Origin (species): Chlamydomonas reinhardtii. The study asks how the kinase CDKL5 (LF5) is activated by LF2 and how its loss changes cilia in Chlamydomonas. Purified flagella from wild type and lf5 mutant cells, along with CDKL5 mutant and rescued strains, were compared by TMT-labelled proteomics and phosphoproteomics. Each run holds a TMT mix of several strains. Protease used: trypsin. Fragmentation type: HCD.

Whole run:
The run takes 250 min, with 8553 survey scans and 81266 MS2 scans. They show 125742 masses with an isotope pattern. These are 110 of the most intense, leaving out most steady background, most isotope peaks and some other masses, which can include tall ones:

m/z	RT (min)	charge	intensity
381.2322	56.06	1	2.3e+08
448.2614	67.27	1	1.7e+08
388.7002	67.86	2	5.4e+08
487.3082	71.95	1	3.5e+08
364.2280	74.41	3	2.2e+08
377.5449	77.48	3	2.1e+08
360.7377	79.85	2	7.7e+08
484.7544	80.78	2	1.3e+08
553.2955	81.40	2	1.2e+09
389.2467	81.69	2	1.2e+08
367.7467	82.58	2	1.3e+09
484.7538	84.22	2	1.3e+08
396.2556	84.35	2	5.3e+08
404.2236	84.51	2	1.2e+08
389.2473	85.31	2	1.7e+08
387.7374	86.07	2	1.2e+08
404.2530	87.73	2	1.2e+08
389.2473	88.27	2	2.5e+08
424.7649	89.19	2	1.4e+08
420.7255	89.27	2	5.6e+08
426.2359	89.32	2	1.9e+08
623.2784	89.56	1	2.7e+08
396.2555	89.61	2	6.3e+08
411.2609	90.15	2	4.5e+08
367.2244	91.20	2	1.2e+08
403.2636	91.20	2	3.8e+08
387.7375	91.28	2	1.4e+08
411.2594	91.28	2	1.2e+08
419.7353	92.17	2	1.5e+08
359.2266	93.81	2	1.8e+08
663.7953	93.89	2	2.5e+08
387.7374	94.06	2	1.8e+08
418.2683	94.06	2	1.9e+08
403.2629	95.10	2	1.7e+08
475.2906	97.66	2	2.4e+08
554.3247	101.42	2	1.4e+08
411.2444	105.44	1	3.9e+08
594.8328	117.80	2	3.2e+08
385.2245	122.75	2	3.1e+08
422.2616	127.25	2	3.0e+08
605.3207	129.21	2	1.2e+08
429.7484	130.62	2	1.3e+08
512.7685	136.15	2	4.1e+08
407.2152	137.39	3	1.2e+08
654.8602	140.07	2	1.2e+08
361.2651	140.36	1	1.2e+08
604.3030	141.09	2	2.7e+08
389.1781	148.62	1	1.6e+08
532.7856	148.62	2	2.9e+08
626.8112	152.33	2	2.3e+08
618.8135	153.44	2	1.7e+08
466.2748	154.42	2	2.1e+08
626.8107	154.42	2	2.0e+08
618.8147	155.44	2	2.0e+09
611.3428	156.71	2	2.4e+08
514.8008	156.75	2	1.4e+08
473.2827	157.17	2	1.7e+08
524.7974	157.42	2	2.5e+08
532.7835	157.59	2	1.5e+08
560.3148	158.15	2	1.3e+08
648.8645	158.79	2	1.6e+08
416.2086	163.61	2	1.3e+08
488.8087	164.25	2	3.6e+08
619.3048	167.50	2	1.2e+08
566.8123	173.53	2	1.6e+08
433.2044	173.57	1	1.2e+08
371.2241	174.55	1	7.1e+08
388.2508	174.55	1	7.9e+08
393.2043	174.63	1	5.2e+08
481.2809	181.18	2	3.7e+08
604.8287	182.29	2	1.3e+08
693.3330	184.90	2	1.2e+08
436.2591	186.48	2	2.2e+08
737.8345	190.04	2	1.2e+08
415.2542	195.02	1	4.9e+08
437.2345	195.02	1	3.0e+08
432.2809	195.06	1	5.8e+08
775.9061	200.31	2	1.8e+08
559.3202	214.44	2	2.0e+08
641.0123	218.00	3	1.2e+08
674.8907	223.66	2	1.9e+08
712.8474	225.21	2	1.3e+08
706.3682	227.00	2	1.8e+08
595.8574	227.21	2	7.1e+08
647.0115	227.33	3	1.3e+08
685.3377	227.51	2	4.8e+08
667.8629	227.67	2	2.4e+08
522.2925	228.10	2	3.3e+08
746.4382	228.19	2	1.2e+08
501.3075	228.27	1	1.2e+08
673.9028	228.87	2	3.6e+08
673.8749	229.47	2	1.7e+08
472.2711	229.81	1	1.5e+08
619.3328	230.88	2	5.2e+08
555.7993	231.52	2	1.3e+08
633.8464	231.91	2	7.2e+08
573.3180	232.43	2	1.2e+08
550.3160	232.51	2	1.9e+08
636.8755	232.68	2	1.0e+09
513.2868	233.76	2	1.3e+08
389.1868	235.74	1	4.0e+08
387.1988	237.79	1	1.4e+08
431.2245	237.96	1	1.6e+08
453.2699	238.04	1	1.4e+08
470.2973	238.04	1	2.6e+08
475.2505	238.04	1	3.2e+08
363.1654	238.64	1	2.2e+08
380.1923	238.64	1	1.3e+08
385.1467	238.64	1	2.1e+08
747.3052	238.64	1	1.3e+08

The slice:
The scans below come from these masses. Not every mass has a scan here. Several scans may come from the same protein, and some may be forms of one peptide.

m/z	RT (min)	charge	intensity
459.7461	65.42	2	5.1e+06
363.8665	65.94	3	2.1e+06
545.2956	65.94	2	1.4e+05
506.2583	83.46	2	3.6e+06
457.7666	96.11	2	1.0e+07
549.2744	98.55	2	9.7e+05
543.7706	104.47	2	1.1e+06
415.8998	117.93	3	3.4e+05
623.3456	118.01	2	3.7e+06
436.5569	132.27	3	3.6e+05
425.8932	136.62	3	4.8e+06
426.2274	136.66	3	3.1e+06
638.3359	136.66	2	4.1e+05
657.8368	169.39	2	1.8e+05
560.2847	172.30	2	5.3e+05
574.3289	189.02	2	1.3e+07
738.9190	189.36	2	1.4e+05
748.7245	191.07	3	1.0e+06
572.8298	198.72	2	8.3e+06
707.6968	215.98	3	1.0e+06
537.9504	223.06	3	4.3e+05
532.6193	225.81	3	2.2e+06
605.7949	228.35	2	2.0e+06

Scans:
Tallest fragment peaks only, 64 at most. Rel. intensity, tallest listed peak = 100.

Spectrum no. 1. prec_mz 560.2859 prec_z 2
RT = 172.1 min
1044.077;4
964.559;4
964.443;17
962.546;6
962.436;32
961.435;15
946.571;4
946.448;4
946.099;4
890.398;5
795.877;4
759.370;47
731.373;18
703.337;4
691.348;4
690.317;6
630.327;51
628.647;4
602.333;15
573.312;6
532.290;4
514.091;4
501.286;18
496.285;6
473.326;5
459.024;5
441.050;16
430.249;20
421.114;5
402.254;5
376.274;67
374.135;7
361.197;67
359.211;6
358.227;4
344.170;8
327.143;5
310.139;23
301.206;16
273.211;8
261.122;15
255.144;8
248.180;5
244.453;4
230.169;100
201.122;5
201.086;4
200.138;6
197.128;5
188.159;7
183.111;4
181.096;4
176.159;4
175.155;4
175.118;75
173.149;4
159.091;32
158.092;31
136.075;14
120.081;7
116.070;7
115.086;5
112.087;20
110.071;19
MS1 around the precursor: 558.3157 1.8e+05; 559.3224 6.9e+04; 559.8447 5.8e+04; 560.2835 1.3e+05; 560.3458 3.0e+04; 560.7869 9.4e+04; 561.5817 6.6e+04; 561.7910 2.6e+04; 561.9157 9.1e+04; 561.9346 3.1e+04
Possible identities:
  [+229.1629]-AEAEEWR (80%)
  none of these (20%)
Source protein: Uncharacterized protein (CHLRE_13g562250v5, A0A2K3CZ11), if the peptide is right
Ion assignments: 230.169 (cleaved tag); 175.118 (y1); 361.197 (y2); 630.327 (b4); 759.370 (b5); 159.091 (imm(W)); 158.092 (y1-NH3); 430.249 (b2); 112.087 (imm(R-NH3)); 731.373 (a5); 501.286 (b3); 301.206 (b1); 602.333 (a4); 273.211 (a1); 344.170 (y2-NH3); 690.317 (y5); 402.254 (a2); 201.086 (int EA)

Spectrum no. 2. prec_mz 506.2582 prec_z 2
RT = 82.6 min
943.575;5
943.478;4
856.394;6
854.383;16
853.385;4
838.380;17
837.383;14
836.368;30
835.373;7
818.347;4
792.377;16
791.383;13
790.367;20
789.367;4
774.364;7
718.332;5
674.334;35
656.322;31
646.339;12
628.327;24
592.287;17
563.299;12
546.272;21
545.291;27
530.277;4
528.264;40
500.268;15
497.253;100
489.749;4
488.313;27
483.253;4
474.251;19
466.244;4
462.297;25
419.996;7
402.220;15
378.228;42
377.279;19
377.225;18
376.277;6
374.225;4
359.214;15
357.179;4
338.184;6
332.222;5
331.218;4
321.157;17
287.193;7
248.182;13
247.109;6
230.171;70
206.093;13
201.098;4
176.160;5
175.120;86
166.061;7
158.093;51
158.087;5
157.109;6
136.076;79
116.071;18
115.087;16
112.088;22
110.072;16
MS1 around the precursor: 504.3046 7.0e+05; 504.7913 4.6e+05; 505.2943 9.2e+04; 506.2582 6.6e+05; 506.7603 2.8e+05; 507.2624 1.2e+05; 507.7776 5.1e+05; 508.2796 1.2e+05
Possible identities: not identified

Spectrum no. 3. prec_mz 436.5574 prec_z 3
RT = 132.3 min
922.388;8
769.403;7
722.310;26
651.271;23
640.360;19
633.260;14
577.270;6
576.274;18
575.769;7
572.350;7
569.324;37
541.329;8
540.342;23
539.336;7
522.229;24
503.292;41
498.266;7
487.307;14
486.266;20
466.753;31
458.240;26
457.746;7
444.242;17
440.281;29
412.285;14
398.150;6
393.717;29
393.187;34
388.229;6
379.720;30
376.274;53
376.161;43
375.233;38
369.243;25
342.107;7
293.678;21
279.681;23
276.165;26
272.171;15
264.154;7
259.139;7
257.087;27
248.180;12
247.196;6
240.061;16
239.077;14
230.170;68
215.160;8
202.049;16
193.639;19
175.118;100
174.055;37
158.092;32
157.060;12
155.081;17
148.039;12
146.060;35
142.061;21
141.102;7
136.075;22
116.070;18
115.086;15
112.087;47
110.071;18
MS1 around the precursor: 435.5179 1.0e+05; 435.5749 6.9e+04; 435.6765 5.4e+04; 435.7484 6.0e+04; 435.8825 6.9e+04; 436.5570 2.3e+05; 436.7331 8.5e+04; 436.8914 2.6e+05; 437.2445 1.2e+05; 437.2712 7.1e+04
Possible identities:
  [+229.1629]-RAEAEEW[+31.9898]R (90%)
Source protein: Uncharacterized protein (CHLRE_13g562250v5, A0A2K3CZ11)
Ion assignments: 175.118 (y1); 230.170 (cleaved tag); 112.087 (imm(R-NH3)); 376.161 (y2-NH3); 569.324 (b3-NH3); 393.187 (y2); 158.092 (y1-NH3); 393.717 (b5++); 440.281 (b2-NH3); 458.240 (b6++); 722.310 (y5); 522.229 (y3); 651.271 (y4); 293.678 (b3++); 193.639 (b1++); 640.360 (b4-NH3); 633.260 (y4-H2O); 922.388 (y7); 769.403 (b5-NH3)

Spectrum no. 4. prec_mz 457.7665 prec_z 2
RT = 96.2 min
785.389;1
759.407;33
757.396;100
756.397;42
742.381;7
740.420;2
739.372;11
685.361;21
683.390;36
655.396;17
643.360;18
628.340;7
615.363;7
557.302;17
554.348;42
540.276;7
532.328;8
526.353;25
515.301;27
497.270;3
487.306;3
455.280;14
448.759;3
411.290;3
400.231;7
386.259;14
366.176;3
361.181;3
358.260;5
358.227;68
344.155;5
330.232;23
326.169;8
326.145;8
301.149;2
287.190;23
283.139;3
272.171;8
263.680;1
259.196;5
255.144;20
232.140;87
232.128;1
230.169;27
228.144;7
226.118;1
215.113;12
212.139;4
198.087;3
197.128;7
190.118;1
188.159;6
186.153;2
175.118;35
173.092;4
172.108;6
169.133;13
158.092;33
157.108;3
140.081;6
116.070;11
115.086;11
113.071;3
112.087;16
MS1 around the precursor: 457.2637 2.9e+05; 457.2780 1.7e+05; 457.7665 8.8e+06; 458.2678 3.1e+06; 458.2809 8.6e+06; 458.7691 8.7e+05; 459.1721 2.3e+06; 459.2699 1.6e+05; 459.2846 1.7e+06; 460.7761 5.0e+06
Possible identities:
  [+229.1629]-GAPVEGR (99%)
Source protein: Uncharacterized protein (CHLRE_16g677000v5, A0A2K3CVB0)
Ion assignments: 232.140 (y2); 358.227 (b2); 554.348 (b4); 683.390 (b5); 175.118 (y1); 158.092 (y1-NH3); 230.169 (cleaved tag); 526.353 (a4); 330.232 (a2); 287.190 (b1); 655.396 (a5); 557.302 (y5); 112.087 (imm(R-NH3)); 455.280 (b3); 169.133 (int PV-CO); 215.113 (y2-NH3); 326.169 (int PVE); 197.128 (int PV); 628.340 (y6); 540.276 (y5-NH3); 344.155 (y3-NH3); 259.196 (a1); 448.759 (precursor-H2O++); 361.181 (y3); 157.108 (y1-H2O)

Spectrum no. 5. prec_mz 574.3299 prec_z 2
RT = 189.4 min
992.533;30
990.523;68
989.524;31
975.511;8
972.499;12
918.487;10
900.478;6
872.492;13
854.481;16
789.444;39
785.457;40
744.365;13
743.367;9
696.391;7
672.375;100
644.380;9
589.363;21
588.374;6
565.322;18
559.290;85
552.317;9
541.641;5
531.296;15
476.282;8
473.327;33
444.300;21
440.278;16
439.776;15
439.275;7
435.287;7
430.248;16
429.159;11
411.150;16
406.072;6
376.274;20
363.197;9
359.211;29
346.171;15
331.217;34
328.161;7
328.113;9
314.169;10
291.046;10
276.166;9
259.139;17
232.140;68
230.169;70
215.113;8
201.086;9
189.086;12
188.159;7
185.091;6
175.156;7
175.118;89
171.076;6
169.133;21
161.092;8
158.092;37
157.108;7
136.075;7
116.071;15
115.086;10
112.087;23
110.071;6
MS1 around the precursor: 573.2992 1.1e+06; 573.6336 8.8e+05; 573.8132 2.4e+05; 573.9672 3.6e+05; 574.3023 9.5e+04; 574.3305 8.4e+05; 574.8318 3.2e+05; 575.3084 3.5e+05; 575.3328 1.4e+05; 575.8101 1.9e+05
Possible identities:
  [+229.1629]-EAELISTR (99%)
Source protein: Uncharacterized protein (CHLRE_13g562250v5, A0A2K3CZ11)
Ion assignments: 672.375 (b4); 175.118 (y1); 559.290 (b3); 230.169 (cleaved tag); 785.457 (b5); 789.444 (y7); 158.092 (y1-NH3); 331.217 (a1); 359.211 (b1); 112.087 (imm(R-NH3)); 589.363 (y5); 565.322 (precursor-H2O++); 259.139 (y2-NH3); 854.481 (b6-H2O); 430.248 (b2); 346.171 (y3-NH3); 531.296 (a3); 872.492 (b6); 189.086 (int ST); 314.169 (int AEL); 363.197 (y3); 644.380 (a4); 276.166 (y2); 201.086 (int AE); 161.092 (int ST-CO); 476.282 (y4); 157.108 (y1-H2O); 171.076 (int ST-H2O)

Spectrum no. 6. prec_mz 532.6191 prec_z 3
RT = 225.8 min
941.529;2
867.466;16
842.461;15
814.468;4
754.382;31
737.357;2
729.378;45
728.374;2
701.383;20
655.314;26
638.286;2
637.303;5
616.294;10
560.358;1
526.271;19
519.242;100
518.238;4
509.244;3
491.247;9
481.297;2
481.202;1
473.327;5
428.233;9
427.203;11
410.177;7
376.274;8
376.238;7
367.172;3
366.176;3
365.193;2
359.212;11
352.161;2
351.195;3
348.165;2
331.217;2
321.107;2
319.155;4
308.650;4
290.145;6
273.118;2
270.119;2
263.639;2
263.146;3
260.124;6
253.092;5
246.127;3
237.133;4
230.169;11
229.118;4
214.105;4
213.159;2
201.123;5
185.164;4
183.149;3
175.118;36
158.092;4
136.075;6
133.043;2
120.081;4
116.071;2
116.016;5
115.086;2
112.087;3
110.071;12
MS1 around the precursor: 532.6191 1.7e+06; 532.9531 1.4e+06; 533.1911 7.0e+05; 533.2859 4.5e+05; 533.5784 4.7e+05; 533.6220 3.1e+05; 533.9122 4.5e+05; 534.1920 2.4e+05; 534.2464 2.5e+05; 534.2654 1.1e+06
Possible identities:
  [+229.1629]-EC[+57.0215]PLLVEVHDR (99%)
Source protein: Uncharacterized protein (CHLRE_13g562250v5, A0A2K3CZ11)
Ion assignments: 519.242 (b2); 729.378 (b4); 175.118 (y1); 754.382 (y6); 655.314 (y5); 701.383 (a4); 526.271 (y4); 867.466 (y7); 842.461 (b5); 110.071 (imm(H)); 359.212 (b1); 427.203 (y3); 230.169 (cleaved tag); 616.294 (b3); 491.247 (a2); 410.177 (y3-NH3); 290.145 (y2); 253.092 (int HD); 637.303 (y5-H2O); 201.123 (int VE-CO); 214.105 (y3++); 814.468 (a5); 237.133 (int VH); 158.092 (y1-NH3); 229.118 (int VE); 319.155 (y5-H2O++); 185.164 (int LV-CO); 112.087 (imm(R-NH3)); 509.244 (y4-NH3); 366.176 (int EVH); 331.217 (a1); 263.639 (y4++); 737.357 (y6-NH3); 352.161 (int VHD); 638.286 (y5-NH3); 941.529 (b6); 133.043 (imm(C(cam))); 213.159 (int LV); 348.165 (int EVH-H2O); 273.118 (y2-NH3); 481.202 (int EVHD)

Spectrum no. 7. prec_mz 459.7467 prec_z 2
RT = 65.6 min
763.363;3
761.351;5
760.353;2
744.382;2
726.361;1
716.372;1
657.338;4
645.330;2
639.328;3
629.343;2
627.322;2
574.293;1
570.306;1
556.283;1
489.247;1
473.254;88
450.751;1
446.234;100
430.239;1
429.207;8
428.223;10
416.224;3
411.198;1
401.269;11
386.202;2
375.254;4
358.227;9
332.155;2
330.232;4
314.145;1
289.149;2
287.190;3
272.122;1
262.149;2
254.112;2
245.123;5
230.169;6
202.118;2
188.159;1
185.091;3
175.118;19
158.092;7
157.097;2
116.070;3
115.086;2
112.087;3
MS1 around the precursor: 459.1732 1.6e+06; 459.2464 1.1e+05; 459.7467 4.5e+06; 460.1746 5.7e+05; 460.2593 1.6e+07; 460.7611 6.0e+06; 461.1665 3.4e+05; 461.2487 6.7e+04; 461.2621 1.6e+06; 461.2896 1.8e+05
Possible identities:
  [+229.1629]-GADPSSR (99%)
Source protein: Uncharacterized protein (CHLRE_13g562250v5, A0A2K3CZ11)
Ion assignments: 446.234 (y4); 473.254 (b3); 175.118 (y1); 428.223 (y4-H2O); 358.227 (b2); 429.207 (y4-NH3); 158.092 (y1-NH3); 230.169 (cleaved tag); 245.123 (y2-NH3); 657.338 (b5); 330.232 (a2); 185.091 (int PS); 112.087 (imm(R-NH3)); 639.328 (b5-H2O); 287.190 (b1); 629.343 (a5); 332.155 (y3-NH3); 157.097 (int PS-CO); 262.149 (y2); 254.112 (int PSS-H2O); 570.306 (b4); 726.361 (b6-H2O); 272.122 (int PSS)

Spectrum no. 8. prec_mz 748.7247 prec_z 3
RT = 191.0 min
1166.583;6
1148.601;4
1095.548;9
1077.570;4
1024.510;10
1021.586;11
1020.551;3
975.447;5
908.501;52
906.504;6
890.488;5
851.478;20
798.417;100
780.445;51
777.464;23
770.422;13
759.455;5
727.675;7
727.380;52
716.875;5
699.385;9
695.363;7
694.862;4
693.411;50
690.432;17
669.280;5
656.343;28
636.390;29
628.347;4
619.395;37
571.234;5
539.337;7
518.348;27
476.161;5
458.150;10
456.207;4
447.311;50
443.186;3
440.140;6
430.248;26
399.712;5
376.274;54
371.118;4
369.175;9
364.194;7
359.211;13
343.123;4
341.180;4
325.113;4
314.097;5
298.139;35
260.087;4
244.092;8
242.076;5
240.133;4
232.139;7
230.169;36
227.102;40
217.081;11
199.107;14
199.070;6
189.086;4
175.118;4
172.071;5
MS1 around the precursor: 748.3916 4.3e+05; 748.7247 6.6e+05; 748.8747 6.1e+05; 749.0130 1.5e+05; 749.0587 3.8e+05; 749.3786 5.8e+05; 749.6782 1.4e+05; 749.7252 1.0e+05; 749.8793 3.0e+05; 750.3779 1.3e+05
Possible identities:
  [+229.1629]-EAPEAAPEAAGNESATAAK[+229.1629] selected as M+1 (99%)
Source protein: Uncharacterized protein (CHLRE_07g322850v5, A0A2K3DJ56)
Ion assignments: 798.417 (b6); 376.274 (y1); 727.380 (b5); 447.311 (y2); 227.102 (int PE); 619.395 (y4); 230.169 (cleaved tag); 298.139 (int APE); 656.343 (b4); 518.348 (y3); 430.248 (b2); 777.464 (y6); 690.432 (y5); 199.107 (int PE-CO); 359.211 (b1); 770.422 (a6); 217.081 (int ES); 1024.510 (b8); 369.175 (int APEA); 1095.548 (b9); 699.385 (a5); 244.092 (int NE); 199.070 (int ES-H2O); 906.504 (y7); 1166.583 (b10); 759.455 (y6-H2O); 172.071 (int GN); 189.086 (int ES-CO); 1077.570 (y9); 240.133 (int AAP); 1148.601 (y10); 628.347 (a4); 1020.551 (y8)

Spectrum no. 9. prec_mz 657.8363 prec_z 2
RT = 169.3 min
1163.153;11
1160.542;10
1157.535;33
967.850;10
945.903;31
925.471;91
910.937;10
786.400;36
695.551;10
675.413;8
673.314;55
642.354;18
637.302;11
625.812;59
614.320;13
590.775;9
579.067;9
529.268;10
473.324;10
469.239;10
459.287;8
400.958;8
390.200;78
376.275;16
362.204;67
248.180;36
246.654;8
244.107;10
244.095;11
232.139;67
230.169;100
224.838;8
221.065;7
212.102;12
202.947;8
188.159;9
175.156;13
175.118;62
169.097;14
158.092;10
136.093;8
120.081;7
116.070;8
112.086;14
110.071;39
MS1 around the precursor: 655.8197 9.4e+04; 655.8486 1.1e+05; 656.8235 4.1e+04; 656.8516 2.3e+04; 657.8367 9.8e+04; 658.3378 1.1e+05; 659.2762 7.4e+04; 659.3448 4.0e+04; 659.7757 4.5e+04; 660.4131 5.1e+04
Possible identities:
  [+229.1629]-C[+57.0215]PGELPAEGR (70%)
  none of these (30%)
Source protein: Uncharacterized protein (CHLRE_07g322850v5, A0A2K3DJ56), if the peptide is right
Ion assignments: 230.169 (cleaved tag); 925.471 (y9); 390.200 (b1); 362.204 (a1); 232.139 (y2); 175.118 (y1); 673.314 (b4); 786.400 (b5); 642.354 (y6); 112.086 (imm(R-NH3)); 169.097 (int PA); 158.092 (y1-NH3); 529.268 (y5); 469.239 (b2-H2O)

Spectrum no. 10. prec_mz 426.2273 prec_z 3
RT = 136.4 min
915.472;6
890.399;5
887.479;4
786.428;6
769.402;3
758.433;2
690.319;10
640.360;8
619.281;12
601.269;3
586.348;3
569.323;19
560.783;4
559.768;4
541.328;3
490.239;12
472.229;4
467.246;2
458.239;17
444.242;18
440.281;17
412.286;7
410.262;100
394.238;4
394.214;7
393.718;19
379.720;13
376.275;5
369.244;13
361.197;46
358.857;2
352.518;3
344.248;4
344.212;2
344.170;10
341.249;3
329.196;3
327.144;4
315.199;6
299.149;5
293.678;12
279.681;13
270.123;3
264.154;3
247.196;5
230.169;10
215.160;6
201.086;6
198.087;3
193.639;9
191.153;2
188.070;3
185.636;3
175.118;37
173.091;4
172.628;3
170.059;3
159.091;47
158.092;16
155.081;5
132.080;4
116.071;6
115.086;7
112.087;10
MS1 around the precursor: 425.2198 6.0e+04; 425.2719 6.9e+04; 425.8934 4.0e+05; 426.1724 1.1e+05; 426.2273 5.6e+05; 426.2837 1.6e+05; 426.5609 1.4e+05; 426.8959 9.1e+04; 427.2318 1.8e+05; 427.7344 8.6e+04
Possible identities:
  [+229.1629]-RAEAEEWR selected as M+1 (99%)
Source protein: Uncharacterized protein (CHLRE_13g562250v5, A0A2K3CZ11)
Ion assignments: 159.091 (imm(W)); 361.197 (y2); 175.118 (y1); 393.718 (b5++); 569.323 (b3-NH3); 458.239 (b6++); 440.281 (b2-NH3); 158.092 (y1-NH3); 293.678 (b3++); 619.281 (y4); 490.239 (y3); 690.319 (y5); 230.169 (cleaved tag); 112.087 (imm(R-NH3)); 344.170 (y2-NH3); 193.639 (b1++); 640.360 (b4-NH3); 201.086 (int AE); 786.428 (b5); 915.472 (b6); 890.399 (y7); 887.479 (a6); 173.091 (int AE-CO); 472.229 (y3-H2O); 769.402 (b5-NH3); 601.269 (y4-H2O); 329.196 (b4++); 586.348 (b3); 758.433 (a5)

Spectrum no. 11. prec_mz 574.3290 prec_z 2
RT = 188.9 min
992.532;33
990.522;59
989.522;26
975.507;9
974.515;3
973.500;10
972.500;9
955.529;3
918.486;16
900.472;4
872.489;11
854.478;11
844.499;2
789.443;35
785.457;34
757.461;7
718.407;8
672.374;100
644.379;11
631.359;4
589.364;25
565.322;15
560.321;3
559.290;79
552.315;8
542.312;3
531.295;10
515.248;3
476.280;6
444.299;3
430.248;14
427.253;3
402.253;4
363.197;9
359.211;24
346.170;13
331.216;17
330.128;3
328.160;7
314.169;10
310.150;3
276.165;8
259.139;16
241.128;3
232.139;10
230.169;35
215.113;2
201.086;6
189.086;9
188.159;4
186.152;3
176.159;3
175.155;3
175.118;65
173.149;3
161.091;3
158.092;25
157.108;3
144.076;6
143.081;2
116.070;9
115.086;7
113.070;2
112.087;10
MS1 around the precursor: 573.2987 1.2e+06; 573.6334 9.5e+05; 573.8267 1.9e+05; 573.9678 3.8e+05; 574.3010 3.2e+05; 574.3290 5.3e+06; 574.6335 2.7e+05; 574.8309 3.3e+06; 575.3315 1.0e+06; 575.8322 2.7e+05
The same precursor as scan 5. The peaks in common include scan 5's b5, b6, y1, y2, y3, y4, y5 and y7.
Possible identities:
  [+229.1629]-EAELISTR (99%)
Source protein: Uncharacterized protein (CHLRE_13g562250v5, A0A2K3CZ11)
Ion assignments: 672.374 (b4); 559.290 (b3); 175.118 (y1); 789.443 (y7); 230.169 (cleaved tag); 785.457 (b5); 589.364 (y5); 158.092 (y1-NH3); 359.211 (b1); 331.216 (a1); 259.139 (y2-NH3); 565.322 (precursor-H2O++); 430.248 (b2); 346.170 (y3-NH3); 872.489 (b6); 644.379 (a4); 854.478 (b6-H2O); 314.169 (int AEL); 112.087 (imm(R-NH3)); 531.295 (a3); 363.197 (y3); 189.086 (int ST); 276.165 (y2); 718.407 (y6); 757.461 (a5); 476.280 (y4); 201.086 (int AE); 402.253 (a2); 157.108 (y1-H2O); 161.091 (int ST-CO); 955.529 (b7-H2O); 427.253 (int AELI); 844.499 (a6)

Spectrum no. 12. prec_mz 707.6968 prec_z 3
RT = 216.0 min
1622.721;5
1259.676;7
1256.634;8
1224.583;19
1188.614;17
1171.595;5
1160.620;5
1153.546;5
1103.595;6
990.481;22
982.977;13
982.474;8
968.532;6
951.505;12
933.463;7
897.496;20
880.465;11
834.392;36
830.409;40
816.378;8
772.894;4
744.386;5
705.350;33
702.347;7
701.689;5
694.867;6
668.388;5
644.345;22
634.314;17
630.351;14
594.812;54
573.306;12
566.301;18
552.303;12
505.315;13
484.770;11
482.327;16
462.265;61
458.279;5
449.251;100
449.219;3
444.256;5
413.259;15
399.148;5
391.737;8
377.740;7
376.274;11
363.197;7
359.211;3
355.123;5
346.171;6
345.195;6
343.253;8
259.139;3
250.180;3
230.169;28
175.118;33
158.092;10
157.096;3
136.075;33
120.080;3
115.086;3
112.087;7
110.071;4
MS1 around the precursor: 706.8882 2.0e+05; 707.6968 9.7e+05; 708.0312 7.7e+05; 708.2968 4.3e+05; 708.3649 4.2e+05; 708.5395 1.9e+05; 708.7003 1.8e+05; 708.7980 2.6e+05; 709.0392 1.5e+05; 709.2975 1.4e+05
Possible identities:
  [+229.1629]-LRPGEDAYGVEAGDVSTR (99%)
Source protein: Uncharacterized protein (CHLRE_07g322850v5, A0A2K3DJ56)
Ion assignments: 449.251 (b6++); 462.265 (y4); 594.812 (b9++); 830.409 (b14++); 834.392 (y8); 175.118 (y1); 705.350 (y7); 136.075 (imm(Y)); 230.169 (cleaved tag); 990.481 (y10); 644.345 (b10++); 897.496 (b6); 1224.583 (y12); 566.301 (b8++); 1188.614 (b9); 634.314 (y6); 482.327 (b2-NH3); 951.505 (b7-NH3); 484.770 (b7++); 880.465 (b6-NH3); 158.092 (y1-NH3); 816.378 (y8-H2O); 391.737 (b5++); 343.253 (b1); 933.463 (y9); 112.087 (imm(R-NH3)); 363.197 (y3); 346.171 (y3-NH3); 968.532 (b7); 701.689 (precursor-H2O+++); 744.386 (b12++); 1153.546 (y11); 1171.595 (b9-NH3); 1622.721 (y16); 1160.620 (a9); 399.148 (int PGED); 444.256 (y4-H2O); 772.894 (b13++); 250.180 (b2++); 259.139 (y2-NH3); 157.096 (int GV)

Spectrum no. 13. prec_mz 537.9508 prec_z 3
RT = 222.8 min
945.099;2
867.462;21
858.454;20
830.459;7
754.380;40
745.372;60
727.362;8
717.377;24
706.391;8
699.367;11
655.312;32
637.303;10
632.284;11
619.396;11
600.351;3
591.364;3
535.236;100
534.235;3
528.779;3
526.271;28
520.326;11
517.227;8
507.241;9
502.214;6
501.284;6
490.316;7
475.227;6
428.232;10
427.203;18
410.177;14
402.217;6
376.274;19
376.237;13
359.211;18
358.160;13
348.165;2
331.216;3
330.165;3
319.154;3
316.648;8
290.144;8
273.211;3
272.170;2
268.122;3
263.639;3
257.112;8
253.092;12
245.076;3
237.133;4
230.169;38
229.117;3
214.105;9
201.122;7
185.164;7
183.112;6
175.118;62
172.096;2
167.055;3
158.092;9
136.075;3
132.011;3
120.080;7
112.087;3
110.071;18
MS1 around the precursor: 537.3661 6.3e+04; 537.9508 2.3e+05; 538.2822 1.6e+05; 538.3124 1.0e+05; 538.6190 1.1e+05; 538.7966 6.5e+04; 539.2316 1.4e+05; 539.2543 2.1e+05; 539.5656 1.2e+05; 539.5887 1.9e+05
Against scan 6, this peptide measures about 16.00 Da heavier. Shared peaks include that scan's y2, y3, y3++, y4, y4++, y5, y6 and y7. Shifted by that mass: that scan's b3 to 632.284, b4 to 745.372, b5 to 858.454.
Possible identities:
  [+229.1629]-EC[+57.0215]P[+15.9949]LLVEVHDR (60%)
  none of these (40%)
Source protein: Uncharacterized protein (CHLRE_13g562250v5, A0A2K3CZ11), if the peptide is right
Ion assignments: 175.118 (y1); 745.372 (b4); 754.380 (y6); 230.169 (cleaved tag); 655.312 (y5); 526.271 (y4); 717.377 (a4); 867.462 (y7); 858.454 (b5); 110.071 (imm(H)); 359.211 (b1); 427.203 (y3); 410.177 (y3-NH3); 253.092 (int HD); 632.284 (b3); 637.303 (y5-H2O); 158.092 (y1-NH3); 214.105 (y3++); 290.144 (y2); 727.362 (b4-H2O); 830.459 (a5); 201.122 (int VE-CO); 237.133 (int VH); 319.154 (y5-H2O++); 112.087 (imm(R-NH3)); 229.117 (int VE); 331.216 (a1); 263.639 (y4++)

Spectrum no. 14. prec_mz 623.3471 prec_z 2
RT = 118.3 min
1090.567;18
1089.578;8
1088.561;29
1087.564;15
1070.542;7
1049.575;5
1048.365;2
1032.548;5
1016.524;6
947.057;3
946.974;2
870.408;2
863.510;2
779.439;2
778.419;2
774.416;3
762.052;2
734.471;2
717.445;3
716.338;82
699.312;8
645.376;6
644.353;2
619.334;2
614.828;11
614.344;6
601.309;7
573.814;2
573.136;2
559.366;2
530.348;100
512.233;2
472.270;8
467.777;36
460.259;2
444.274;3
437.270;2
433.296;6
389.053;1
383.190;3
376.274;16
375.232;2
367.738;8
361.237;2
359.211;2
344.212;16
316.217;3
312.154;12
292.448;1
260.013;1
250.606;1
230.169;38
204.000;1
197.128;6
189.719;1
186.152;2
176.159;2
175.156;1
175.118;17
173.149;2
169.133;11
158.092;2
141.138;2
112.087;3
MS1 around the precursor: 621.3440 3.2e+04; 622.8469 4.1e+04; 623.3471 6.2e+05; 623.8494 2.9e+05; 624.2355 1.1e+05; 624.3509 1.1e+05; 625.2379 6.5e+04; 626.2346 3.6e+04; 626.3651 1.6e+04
Possible identities:
  [+229.1629]-NQEDPGK[+229.1629] (99%)
Source protein: Calcium-dependent protein kinase (CHLRE_13g571700v5, A8HSJ3)
Ion assignments: 530.348 (y3); 716.338 (b4); 230.169 (cleaved tag); 344.212 (b1); 376.274 (y1); 614.828 (precursor-NH3++); 472.270 (b2); 699.312 (b4-NH3); 601.309 (b3); 645.376 (y4); 433.296 (y2); 316.217 (a1); 444.274 (a2); 774.416 (y5); 870.408 (b6)

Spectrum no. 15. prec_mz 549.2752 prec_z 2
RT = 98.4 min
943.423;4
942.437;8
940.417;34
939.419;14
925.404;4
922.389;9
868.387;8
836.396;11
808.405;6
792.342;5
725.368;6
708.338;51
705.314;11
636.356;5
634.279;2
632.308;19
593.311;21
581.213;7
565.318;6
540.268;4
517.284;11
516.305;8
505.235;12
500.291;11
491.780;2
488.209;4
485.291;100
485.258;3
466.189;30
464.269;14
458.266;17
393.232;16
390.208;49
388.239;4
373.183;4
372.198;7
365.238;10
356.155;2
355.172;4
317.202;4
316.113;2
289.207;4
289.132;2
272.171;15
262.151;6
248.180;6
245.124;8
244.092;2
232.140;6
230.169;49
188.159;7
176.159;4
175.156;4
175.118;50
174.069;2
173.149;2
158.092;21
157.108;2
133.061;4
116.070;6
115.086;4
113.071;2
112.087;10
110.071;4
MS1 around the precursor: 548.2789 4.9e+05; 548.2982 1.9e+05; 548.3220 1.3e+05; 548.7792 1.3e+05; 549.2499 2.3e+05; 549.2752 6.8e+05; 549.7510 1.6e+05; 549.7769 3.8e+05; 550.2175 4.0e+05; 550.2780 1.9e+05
Possible identities:
  [+229.1629]-YAEDQSR (99%)
Source protein: Uncharacterized protein (CHLRE_16g677000v5, A0A2K3CVB0)
Ion assignments: 708.338 (b4); 175.118 (y1); 230.169 (cleaved tag); 390.208 (y3); 158.092 (y1-NH3); 593.311 (b3); 393.232 (b1); 464.269 (b2); 505.235 (y4); 705.314 (y6); 836.396 (b5); 112.087 (imm(R-NH3)); 365.238 (a1); 245.124 (y2-NH3); 372.198 (y3-H2O); 262.151 (y2); 565.318 (a3); 808.405 (a5); 488.209 (y4-NH3); 540.268 (precursor-H2O++); 373.183 (y3-NH3); 634.279 (y5); 157.108 (y1-H2O); 316.113 (int AED)

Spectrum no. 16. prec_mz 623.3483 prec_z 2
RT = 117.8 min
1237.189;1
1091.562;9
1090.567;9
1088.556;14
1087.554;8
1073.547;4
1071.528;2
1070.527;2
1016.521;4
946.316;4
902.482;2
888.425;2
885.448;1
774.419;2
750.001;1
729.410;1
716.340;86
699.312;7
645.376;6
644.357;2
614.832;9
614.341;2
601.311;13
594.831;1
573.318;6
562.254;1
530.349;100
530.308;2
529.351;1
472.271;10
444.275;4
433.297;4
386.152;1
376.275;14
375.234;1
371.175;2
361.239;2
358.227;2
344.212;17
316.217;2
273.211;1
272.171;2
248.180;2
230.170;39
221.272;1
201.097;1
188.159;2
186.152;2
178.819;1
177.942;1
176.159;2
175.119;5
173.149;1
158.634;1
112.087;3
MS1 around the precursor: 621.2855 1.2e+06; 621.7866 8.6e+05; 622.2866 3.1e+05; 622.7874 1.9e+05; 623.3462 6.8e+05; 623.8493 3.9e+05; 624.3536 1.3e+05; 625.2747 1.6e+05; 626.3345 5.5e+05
The same precursor as scan 14. Shared peaks include that scan's b2, b3, b4, y1, y2, y3, y4 and y5.
Possible identities:
  [+229.1629]-NQEDPGK[+229.1629] (99%)
Source protein: Calcium-dependent protein kinase (CHLRE_13g571700v5, A8HSJ3)
Ion assignments: 530.349 (y3); 716.340 (b4); 230.170 (cleaved tag); 344.212 (b1); 376.275 (y1); 601.311 (b3); 472.271 (b2); 614.832 (precursor-NH3++); 699.312 (b4-NH3); 645.376 (y4); 573.318 (a3); 444.275 (a2); 433.297 (y2); 774.419 (y5); 316.217 (a1); 614.341 (precursor-H2O++); 902.482 (y6); 885.448 (y6-NH3)

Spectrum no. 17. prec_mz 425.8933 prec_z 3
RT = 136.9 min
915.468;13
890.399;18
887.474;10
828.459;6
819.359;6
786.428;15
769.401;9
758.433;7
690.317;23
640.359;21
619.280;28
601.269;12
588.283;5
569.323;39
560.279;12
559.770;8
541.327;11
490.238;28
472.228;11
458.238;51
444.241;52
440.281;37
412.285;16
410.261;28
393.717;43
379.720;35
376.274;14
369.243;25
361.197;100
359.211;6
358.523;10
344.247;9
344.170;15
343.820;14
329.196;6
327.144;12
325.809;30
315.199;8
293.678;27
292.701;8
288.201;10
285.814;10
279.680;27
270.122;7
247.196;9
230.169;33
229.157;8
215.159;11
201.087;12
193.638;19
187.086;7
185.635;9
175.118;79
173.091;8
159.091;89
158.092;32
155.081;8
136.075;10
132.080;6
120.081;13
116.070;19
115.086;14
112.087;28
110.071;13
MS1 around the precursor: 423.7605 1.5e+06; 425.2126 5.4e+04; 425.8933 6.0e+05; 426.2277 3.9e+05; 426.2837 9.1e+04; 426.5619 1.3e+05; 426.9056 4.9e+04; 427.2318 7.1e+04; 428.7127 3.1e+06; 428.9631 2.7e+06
Compared with scan 3, the neutral mass is about 31.99 Da lighter. Shared peaks include scan 3's b1++, b3++, b5++, b6++ and y1. Shifted by that mass: that scan's y2 to 361.197, y3 to 490.238, y4 to 619.280, y5 to 690.317, y7 to 890.399.
Possible identities:
  [+229.1629]-RAEAEEWR (99%)
Source protein: Uncharacterized protein (CHLRE_13g562250v5, A0A2K3CZ11)
Ion assignments: 361.197 (y2); 159.091 (imm(W)); 175.118 (y1); 458.238 (b6++); 393.717 (b5++); 569.323 (b3-NH3); 440.281 (b2-NH3); 230.169 (cleaved tag); 158.092 (y1-NH3); 490.238 (y3); 112.087 (imm(R-NH3)); 619.280 (y4); 293.678 (b3++); 690.317 (y5); 640.359 (b4-NH3); 193.638 (b1++); 890.399 (y7); 344.170 (y2-NH3); 786.428 (b5); 915.468 (b6); 201.087 (int AE); 601.269 (y4-H2O); 472.228 (y3-H2O); 887.474 (a6); 769.401 (b5-NH3); 173.091 (int AE-CO); 229.157 (b2++); 758.433 (a5); 329.196 (b4++); 819.359 (y6)

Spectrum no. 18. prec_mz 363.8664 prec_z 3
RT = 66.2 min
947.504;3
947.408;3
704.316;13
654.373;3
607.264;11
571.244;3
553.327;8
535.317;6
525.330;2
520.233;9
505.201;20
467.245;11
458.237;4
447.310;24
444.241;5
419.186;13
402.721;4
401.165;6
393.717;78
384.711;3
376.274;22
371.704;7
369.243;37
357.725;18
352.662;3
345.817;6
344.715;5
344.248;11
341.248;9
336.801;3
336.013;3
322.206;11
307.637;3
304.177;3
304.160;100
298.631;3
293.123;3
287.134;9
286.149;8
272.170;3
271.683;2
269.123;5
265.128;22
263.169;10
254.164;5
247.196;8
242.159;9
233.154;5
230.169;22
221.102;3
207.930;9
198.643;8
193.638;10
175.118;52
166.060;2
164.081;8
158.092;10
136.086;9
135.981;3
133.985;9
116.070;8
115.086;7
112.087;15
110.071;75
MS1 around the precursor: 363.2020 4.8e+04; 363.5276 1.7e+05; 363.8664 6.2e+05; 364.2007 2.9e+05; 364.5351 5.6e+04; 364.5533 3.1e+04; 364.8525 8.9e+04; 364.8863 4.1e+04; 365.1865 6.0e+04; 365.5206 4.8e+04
Possible identities:
  [+229.1629]-RPSTDER (98%)
Source protein: Uncharacterized protein (CHLRE_13g562250v5, A0A2K3CZ11)
Ion assignments: 304.160 (y2); 393.717 (b5++); 175.118 (y1); 230.169 (cleaved tag); 112.087 (imm(R-NH3)); 704.316 (y6); 419.186 (y3); 607.264 (y5); 158.092 (y1-NH3); 193.638 (b1++); 520.233 (y4); 287.134 (y2-NH3); 553.327 (b3-NH3); 286.149 (y2-H2O); 401.165 (int PSTD); 458.237 (b6++); 352.662 (y6++); 384.711 (b5-H2O++); 654.373 (b4-NH3)

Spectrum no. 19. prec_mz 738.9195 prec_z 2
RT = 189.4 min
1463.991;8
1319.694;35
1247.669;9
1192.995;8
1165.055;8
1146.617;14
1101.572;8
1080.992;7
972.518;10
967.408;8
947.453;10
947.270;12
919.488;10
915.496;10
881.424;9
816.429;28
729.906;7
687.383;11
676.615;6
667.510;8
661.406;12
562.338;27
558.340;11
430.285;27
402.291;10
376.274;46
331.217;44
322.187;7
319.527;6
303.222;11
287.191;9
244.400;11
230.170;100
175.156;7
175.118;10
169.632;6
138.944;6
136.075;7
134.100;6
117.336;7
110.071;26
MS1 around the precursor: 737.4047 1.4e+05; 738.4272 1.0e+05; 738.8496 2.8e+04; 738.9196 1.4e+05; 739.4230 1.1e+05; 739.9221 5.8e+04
Possible identities:
  [+229.1629]-TVQEEVGEK[+229.1629] (99%)
Source protein: Uncharacterized protein (CHLRE_07g322850v5, A0A2K3DJ56)
Ion assignments: 230.170 (cleaved tag); 376.274 (y1); 331.217 (b1); 816.429 (b5); 430.285 (b2); 562.338 (y3); 1146.617 (y8); 661.406 (y4); 303.222 (a1); 687.383 (b4); 558.340 (b3); 972.518 (b7); 402.291 (a2); 919.488 (y6); 915.496 (b6); 729.906 (precursor-H2O++)

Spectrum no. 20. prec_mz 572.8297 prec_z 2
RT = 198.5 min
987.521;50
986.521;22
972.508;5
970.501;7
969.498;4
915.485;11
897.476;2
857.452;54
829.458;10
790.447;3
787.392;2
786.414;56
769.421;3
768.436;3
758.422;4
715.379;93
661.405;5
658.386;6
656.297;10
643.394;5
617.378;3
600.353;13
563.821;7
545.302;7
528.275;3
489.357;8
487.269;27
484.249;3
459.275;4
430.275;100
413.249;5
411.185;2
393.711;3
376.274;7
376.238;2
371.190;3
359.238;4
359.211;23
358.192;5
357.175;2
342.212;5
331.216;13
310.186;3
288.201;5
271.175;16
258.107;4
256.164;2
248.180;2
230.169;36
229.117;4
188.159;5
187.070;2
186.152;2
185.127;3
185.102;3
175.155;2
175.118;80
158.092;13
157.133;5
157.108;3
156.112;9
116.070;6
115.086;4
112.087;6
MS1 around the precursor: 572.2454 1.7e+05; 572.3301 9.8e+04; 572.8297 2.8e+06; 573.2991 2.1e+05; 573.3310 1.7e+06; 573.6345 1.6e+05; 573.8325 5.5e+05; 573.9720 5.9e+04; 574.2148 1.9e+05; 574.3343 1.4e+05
Possible identities:
  [+229.1629]-EQLDAAIR (99%)
Source protein: Uncharacterized protein (CHLRE_13g562250v5, A0A2K3CZ11)
Ion assignments: 430.275 (y4); 715.379 (b4); 175.118 (y1); 786.414 (b5); 857.452 (b6); 230.169 (cleaved tag); 487.269 (b2); 359.211 (b1); 271.175 (y2-NH3); 331.216 (a1); 600.353 (b3); 158.092 (y1-NH3); 829.458 (a6); 563.821 (precursor-H2O++); 545.302 (y5); 658.386 (y6); 112.087 (imm(R-NH3)); 157.133 (int AI-CO); 413.249 (y4-NH3); 342.212 (y3-NH3); 288.201 (y2); 459.275 (a2); 359.238 (y3); 258.107 (int DAA); 229.117 (int LD); 758.422 (a5); 769.421 (y7-NH3); 185.127 (int AI); 768.436 (y7-H2O); 157.108 (y1-H2O); 371.190 (int LDAA); 528.275 (y5-NH3); 256.164 (int AAI); 187.070 (int DA); 357.175 (int QLD)

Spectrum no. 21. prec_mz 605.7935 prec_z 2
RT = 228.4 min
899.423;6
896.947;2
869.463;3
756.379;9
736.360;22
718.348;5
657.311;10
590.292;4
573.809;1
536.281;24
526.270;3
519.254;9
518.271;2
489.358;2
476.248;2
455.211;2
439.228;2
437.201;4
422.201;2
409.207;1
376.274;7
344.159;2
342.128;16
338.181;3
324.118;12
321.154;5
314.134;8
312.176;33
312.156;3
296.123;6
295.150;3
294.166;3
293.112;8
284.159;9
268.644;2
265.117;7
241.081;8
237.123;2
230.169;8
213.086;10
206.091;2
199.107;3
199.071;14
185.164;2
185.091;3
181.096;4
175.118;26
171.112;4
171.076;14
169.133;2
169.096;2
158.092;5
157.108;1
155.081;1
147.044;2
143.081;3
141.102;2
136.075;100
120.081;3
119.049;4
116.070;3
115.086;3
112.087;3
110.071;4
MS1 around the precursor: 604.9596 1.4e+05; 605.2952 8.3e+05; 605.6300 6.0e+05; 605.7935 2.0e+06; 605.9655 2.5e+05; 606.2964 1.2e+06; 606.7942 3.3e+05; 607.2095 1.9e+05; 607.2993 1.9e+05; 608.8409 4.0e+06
Possible identities: no reliable match

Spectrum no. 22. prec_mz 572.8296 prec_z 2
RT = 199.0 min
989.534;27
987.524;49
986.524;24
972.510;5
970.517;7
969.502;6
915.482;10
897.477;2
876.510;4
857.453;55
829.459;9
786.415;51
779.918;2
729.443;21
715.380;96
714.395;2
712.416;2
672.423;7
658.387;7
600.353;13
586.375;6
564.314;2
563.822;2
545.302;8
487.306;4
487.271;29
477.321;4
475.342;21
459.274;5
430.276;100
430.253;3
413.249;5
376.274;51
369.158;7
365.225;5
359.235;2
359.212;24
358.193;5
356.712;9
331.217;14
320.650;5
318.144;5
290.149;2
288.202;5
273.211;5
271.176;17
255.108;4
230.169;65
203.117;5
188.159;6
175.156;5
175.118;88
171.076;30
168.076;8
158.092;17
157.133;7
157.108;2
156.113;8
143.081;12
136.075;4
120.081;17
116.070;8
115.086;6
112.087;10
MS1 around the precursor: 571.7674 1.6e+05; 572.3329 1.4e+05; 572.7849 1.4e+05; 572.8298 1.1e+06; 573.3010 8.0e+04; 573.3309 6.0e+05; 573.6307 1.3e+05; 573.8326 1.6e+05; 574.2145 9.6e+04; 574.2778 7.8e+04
Same precursor as scan 20. Shared peaks include scan 20's b5, b6, y1, y2, y3, y4, y5 and y6.
Possible identities:
  [+229.1629]-EQLDAAIR (99%)
Source protein: Uncharacterized protein (CHLRE_13g562250v5, A0A2K3CZ11)
Ion assignments: 430.276 (y4); 715.380 (b4); 175.118 (y1); 230.169 (cleaved tag); 857.453 (b6); 786.415 (b5); 487.271 (b2); 359.212 (b1); 158.092 (y1-NH3); 271.176 (y2-NH3); 331.217 (a1); 600.353 (b3); 143.081 (int AA); 112.087 (imm(R-NH3)); 829.459 (a6); 545.302 (y5); 658.387 (y6); 115.086 (int AA-CO); 288.202 (y2); 413.249 (y4-NH3); 459.274 (a2); 359.235 (y3); 563.822 (precursor-H2O++); 564.314 (precursor-NH3++); 157.108 (y1-H2O)

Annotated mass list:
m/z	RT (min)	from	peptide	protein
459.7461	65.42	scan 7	[+229.1629]-GADPSSR	Uncharacterized protein (A0A2K3CZ11)
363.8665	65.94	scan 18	[+229.1629]-RPSTDER	Uncharacterized protein (A0A2K3CZ11)
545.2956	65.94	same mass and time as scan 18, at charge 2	[+229.1629]-RPSTDER	Uncharacterized protein (A0A2K3CZ11)
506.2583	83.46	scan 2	unassigned	-
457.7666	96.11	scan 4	[+229.1629]-GAPVEGR	Uncharacterized protein (A0A2K3CVB0)
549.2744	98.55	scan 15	[+229.1629]-YAEDQSR	Uncharacterized protein (A0A2K3CVB0)
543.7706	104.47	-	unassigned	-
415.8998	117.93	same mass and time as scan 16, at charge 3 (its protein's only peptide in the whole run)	[+229.1629]-NQEDPGK[+229.1629]	Calcium-dependent protein kinase (A8HSJ3) (rests on one peptide)
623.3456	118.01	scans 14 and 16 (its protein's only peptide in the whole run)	[+229.1629]-NQEDPGK[+229.1629]	Calcium-dependent protein kinase (A8HSJ3) (rests on one peptide)
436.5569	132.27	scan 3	[+229.1629]-RAEAEEW[+31.9898]R	Uncharacterized protein (A0A2K3CZ11)
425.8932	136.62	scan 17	[+229.1629]-RAEAEEWR	Uncharacterized protein (A0A2K3CZ11)
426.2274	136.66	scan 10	[+229.1629]-RAEAEEWR selected as M+1	Uncharacterized protein (A0A2K3CZ11)
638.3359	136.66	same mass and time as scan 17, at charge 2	[+229.1629]-RAEAEEWR	Uncharacterized protein (A0A2K3CZ11)
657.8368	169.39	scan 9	[+229.1629]-C[+57.0215]PGELPAEGR (uncertain)	Uncharacterized protein (A0A2K3DJ56), if the peptide is right
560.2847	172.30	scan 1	[+229.1629]-AEAEEWR (uncertain)	Uncharacterized protein (A0A2K3CZ11), if the peptide is right
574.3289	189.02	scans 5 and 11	[+229.1629]-EAELISTR	Uncharacterized protein (A0A2K3CZ11)
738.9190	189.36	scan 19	[+229.1629]-TVQEEVGEK[+229.1629]	Uncharacterized protein (A0A2K3DJ56)
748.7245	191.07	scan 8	[+229.1629]-EAPEAAPEAAGNESATAAK[+229.1629] selected as M+1	Uncharacterized protein (A0A2K3DJ56)
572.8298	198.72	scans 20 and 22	[+229.1629]-EQLDAAIR	Uncharacterized protein (A0A2K3CZ11)
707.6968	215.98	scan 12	[+229.1629]-LRPGEDAYGVEAGDVSTR	Uncharacterized protein (A0A2K3DJ56)
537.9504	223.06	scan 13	[+229.1629]-EC[+57.0215]P[+15.9949]LLVEVHDR (uncertain)	Uncharacterized protein (A0A2K3CZ11), if the peptide is right
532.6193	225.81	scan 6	[+229.1629]-EC[+57.0215]PLLVEVHDR	Uncharacterized protein (A0A2K3CZ11)
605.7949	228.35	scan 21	unassigned	-

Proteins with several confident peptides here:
- Scans 3, 5, 6, 7, 10, 11, 17, 18, 20 and 22: 6 peptides of Uncharacterized protein (CHLRE_13g562250v5, A0A2K3CZ11). These scans cover residues 543-553, 659-665, 754-760, 1199-1206 and 1337-1352 of its 1471 residues. Scans 1 and 13 may belong here too.
- Scans 4 and 15: 2 peptides of Uncharacterized protein (CHLRE_16g677000v5, A0A2K3CVB0). These scans cover residues 626-639 of its 774 residues.
- Scans 8, 12 and 19: 3 peptides of Uncharacterized protein (CHLRE_07g322850v5, A0A2K3DJ56). These scans cover residues 153-171, 456-464 and 1039-1056 of its 1641 residues. Scan 9 may belong here too.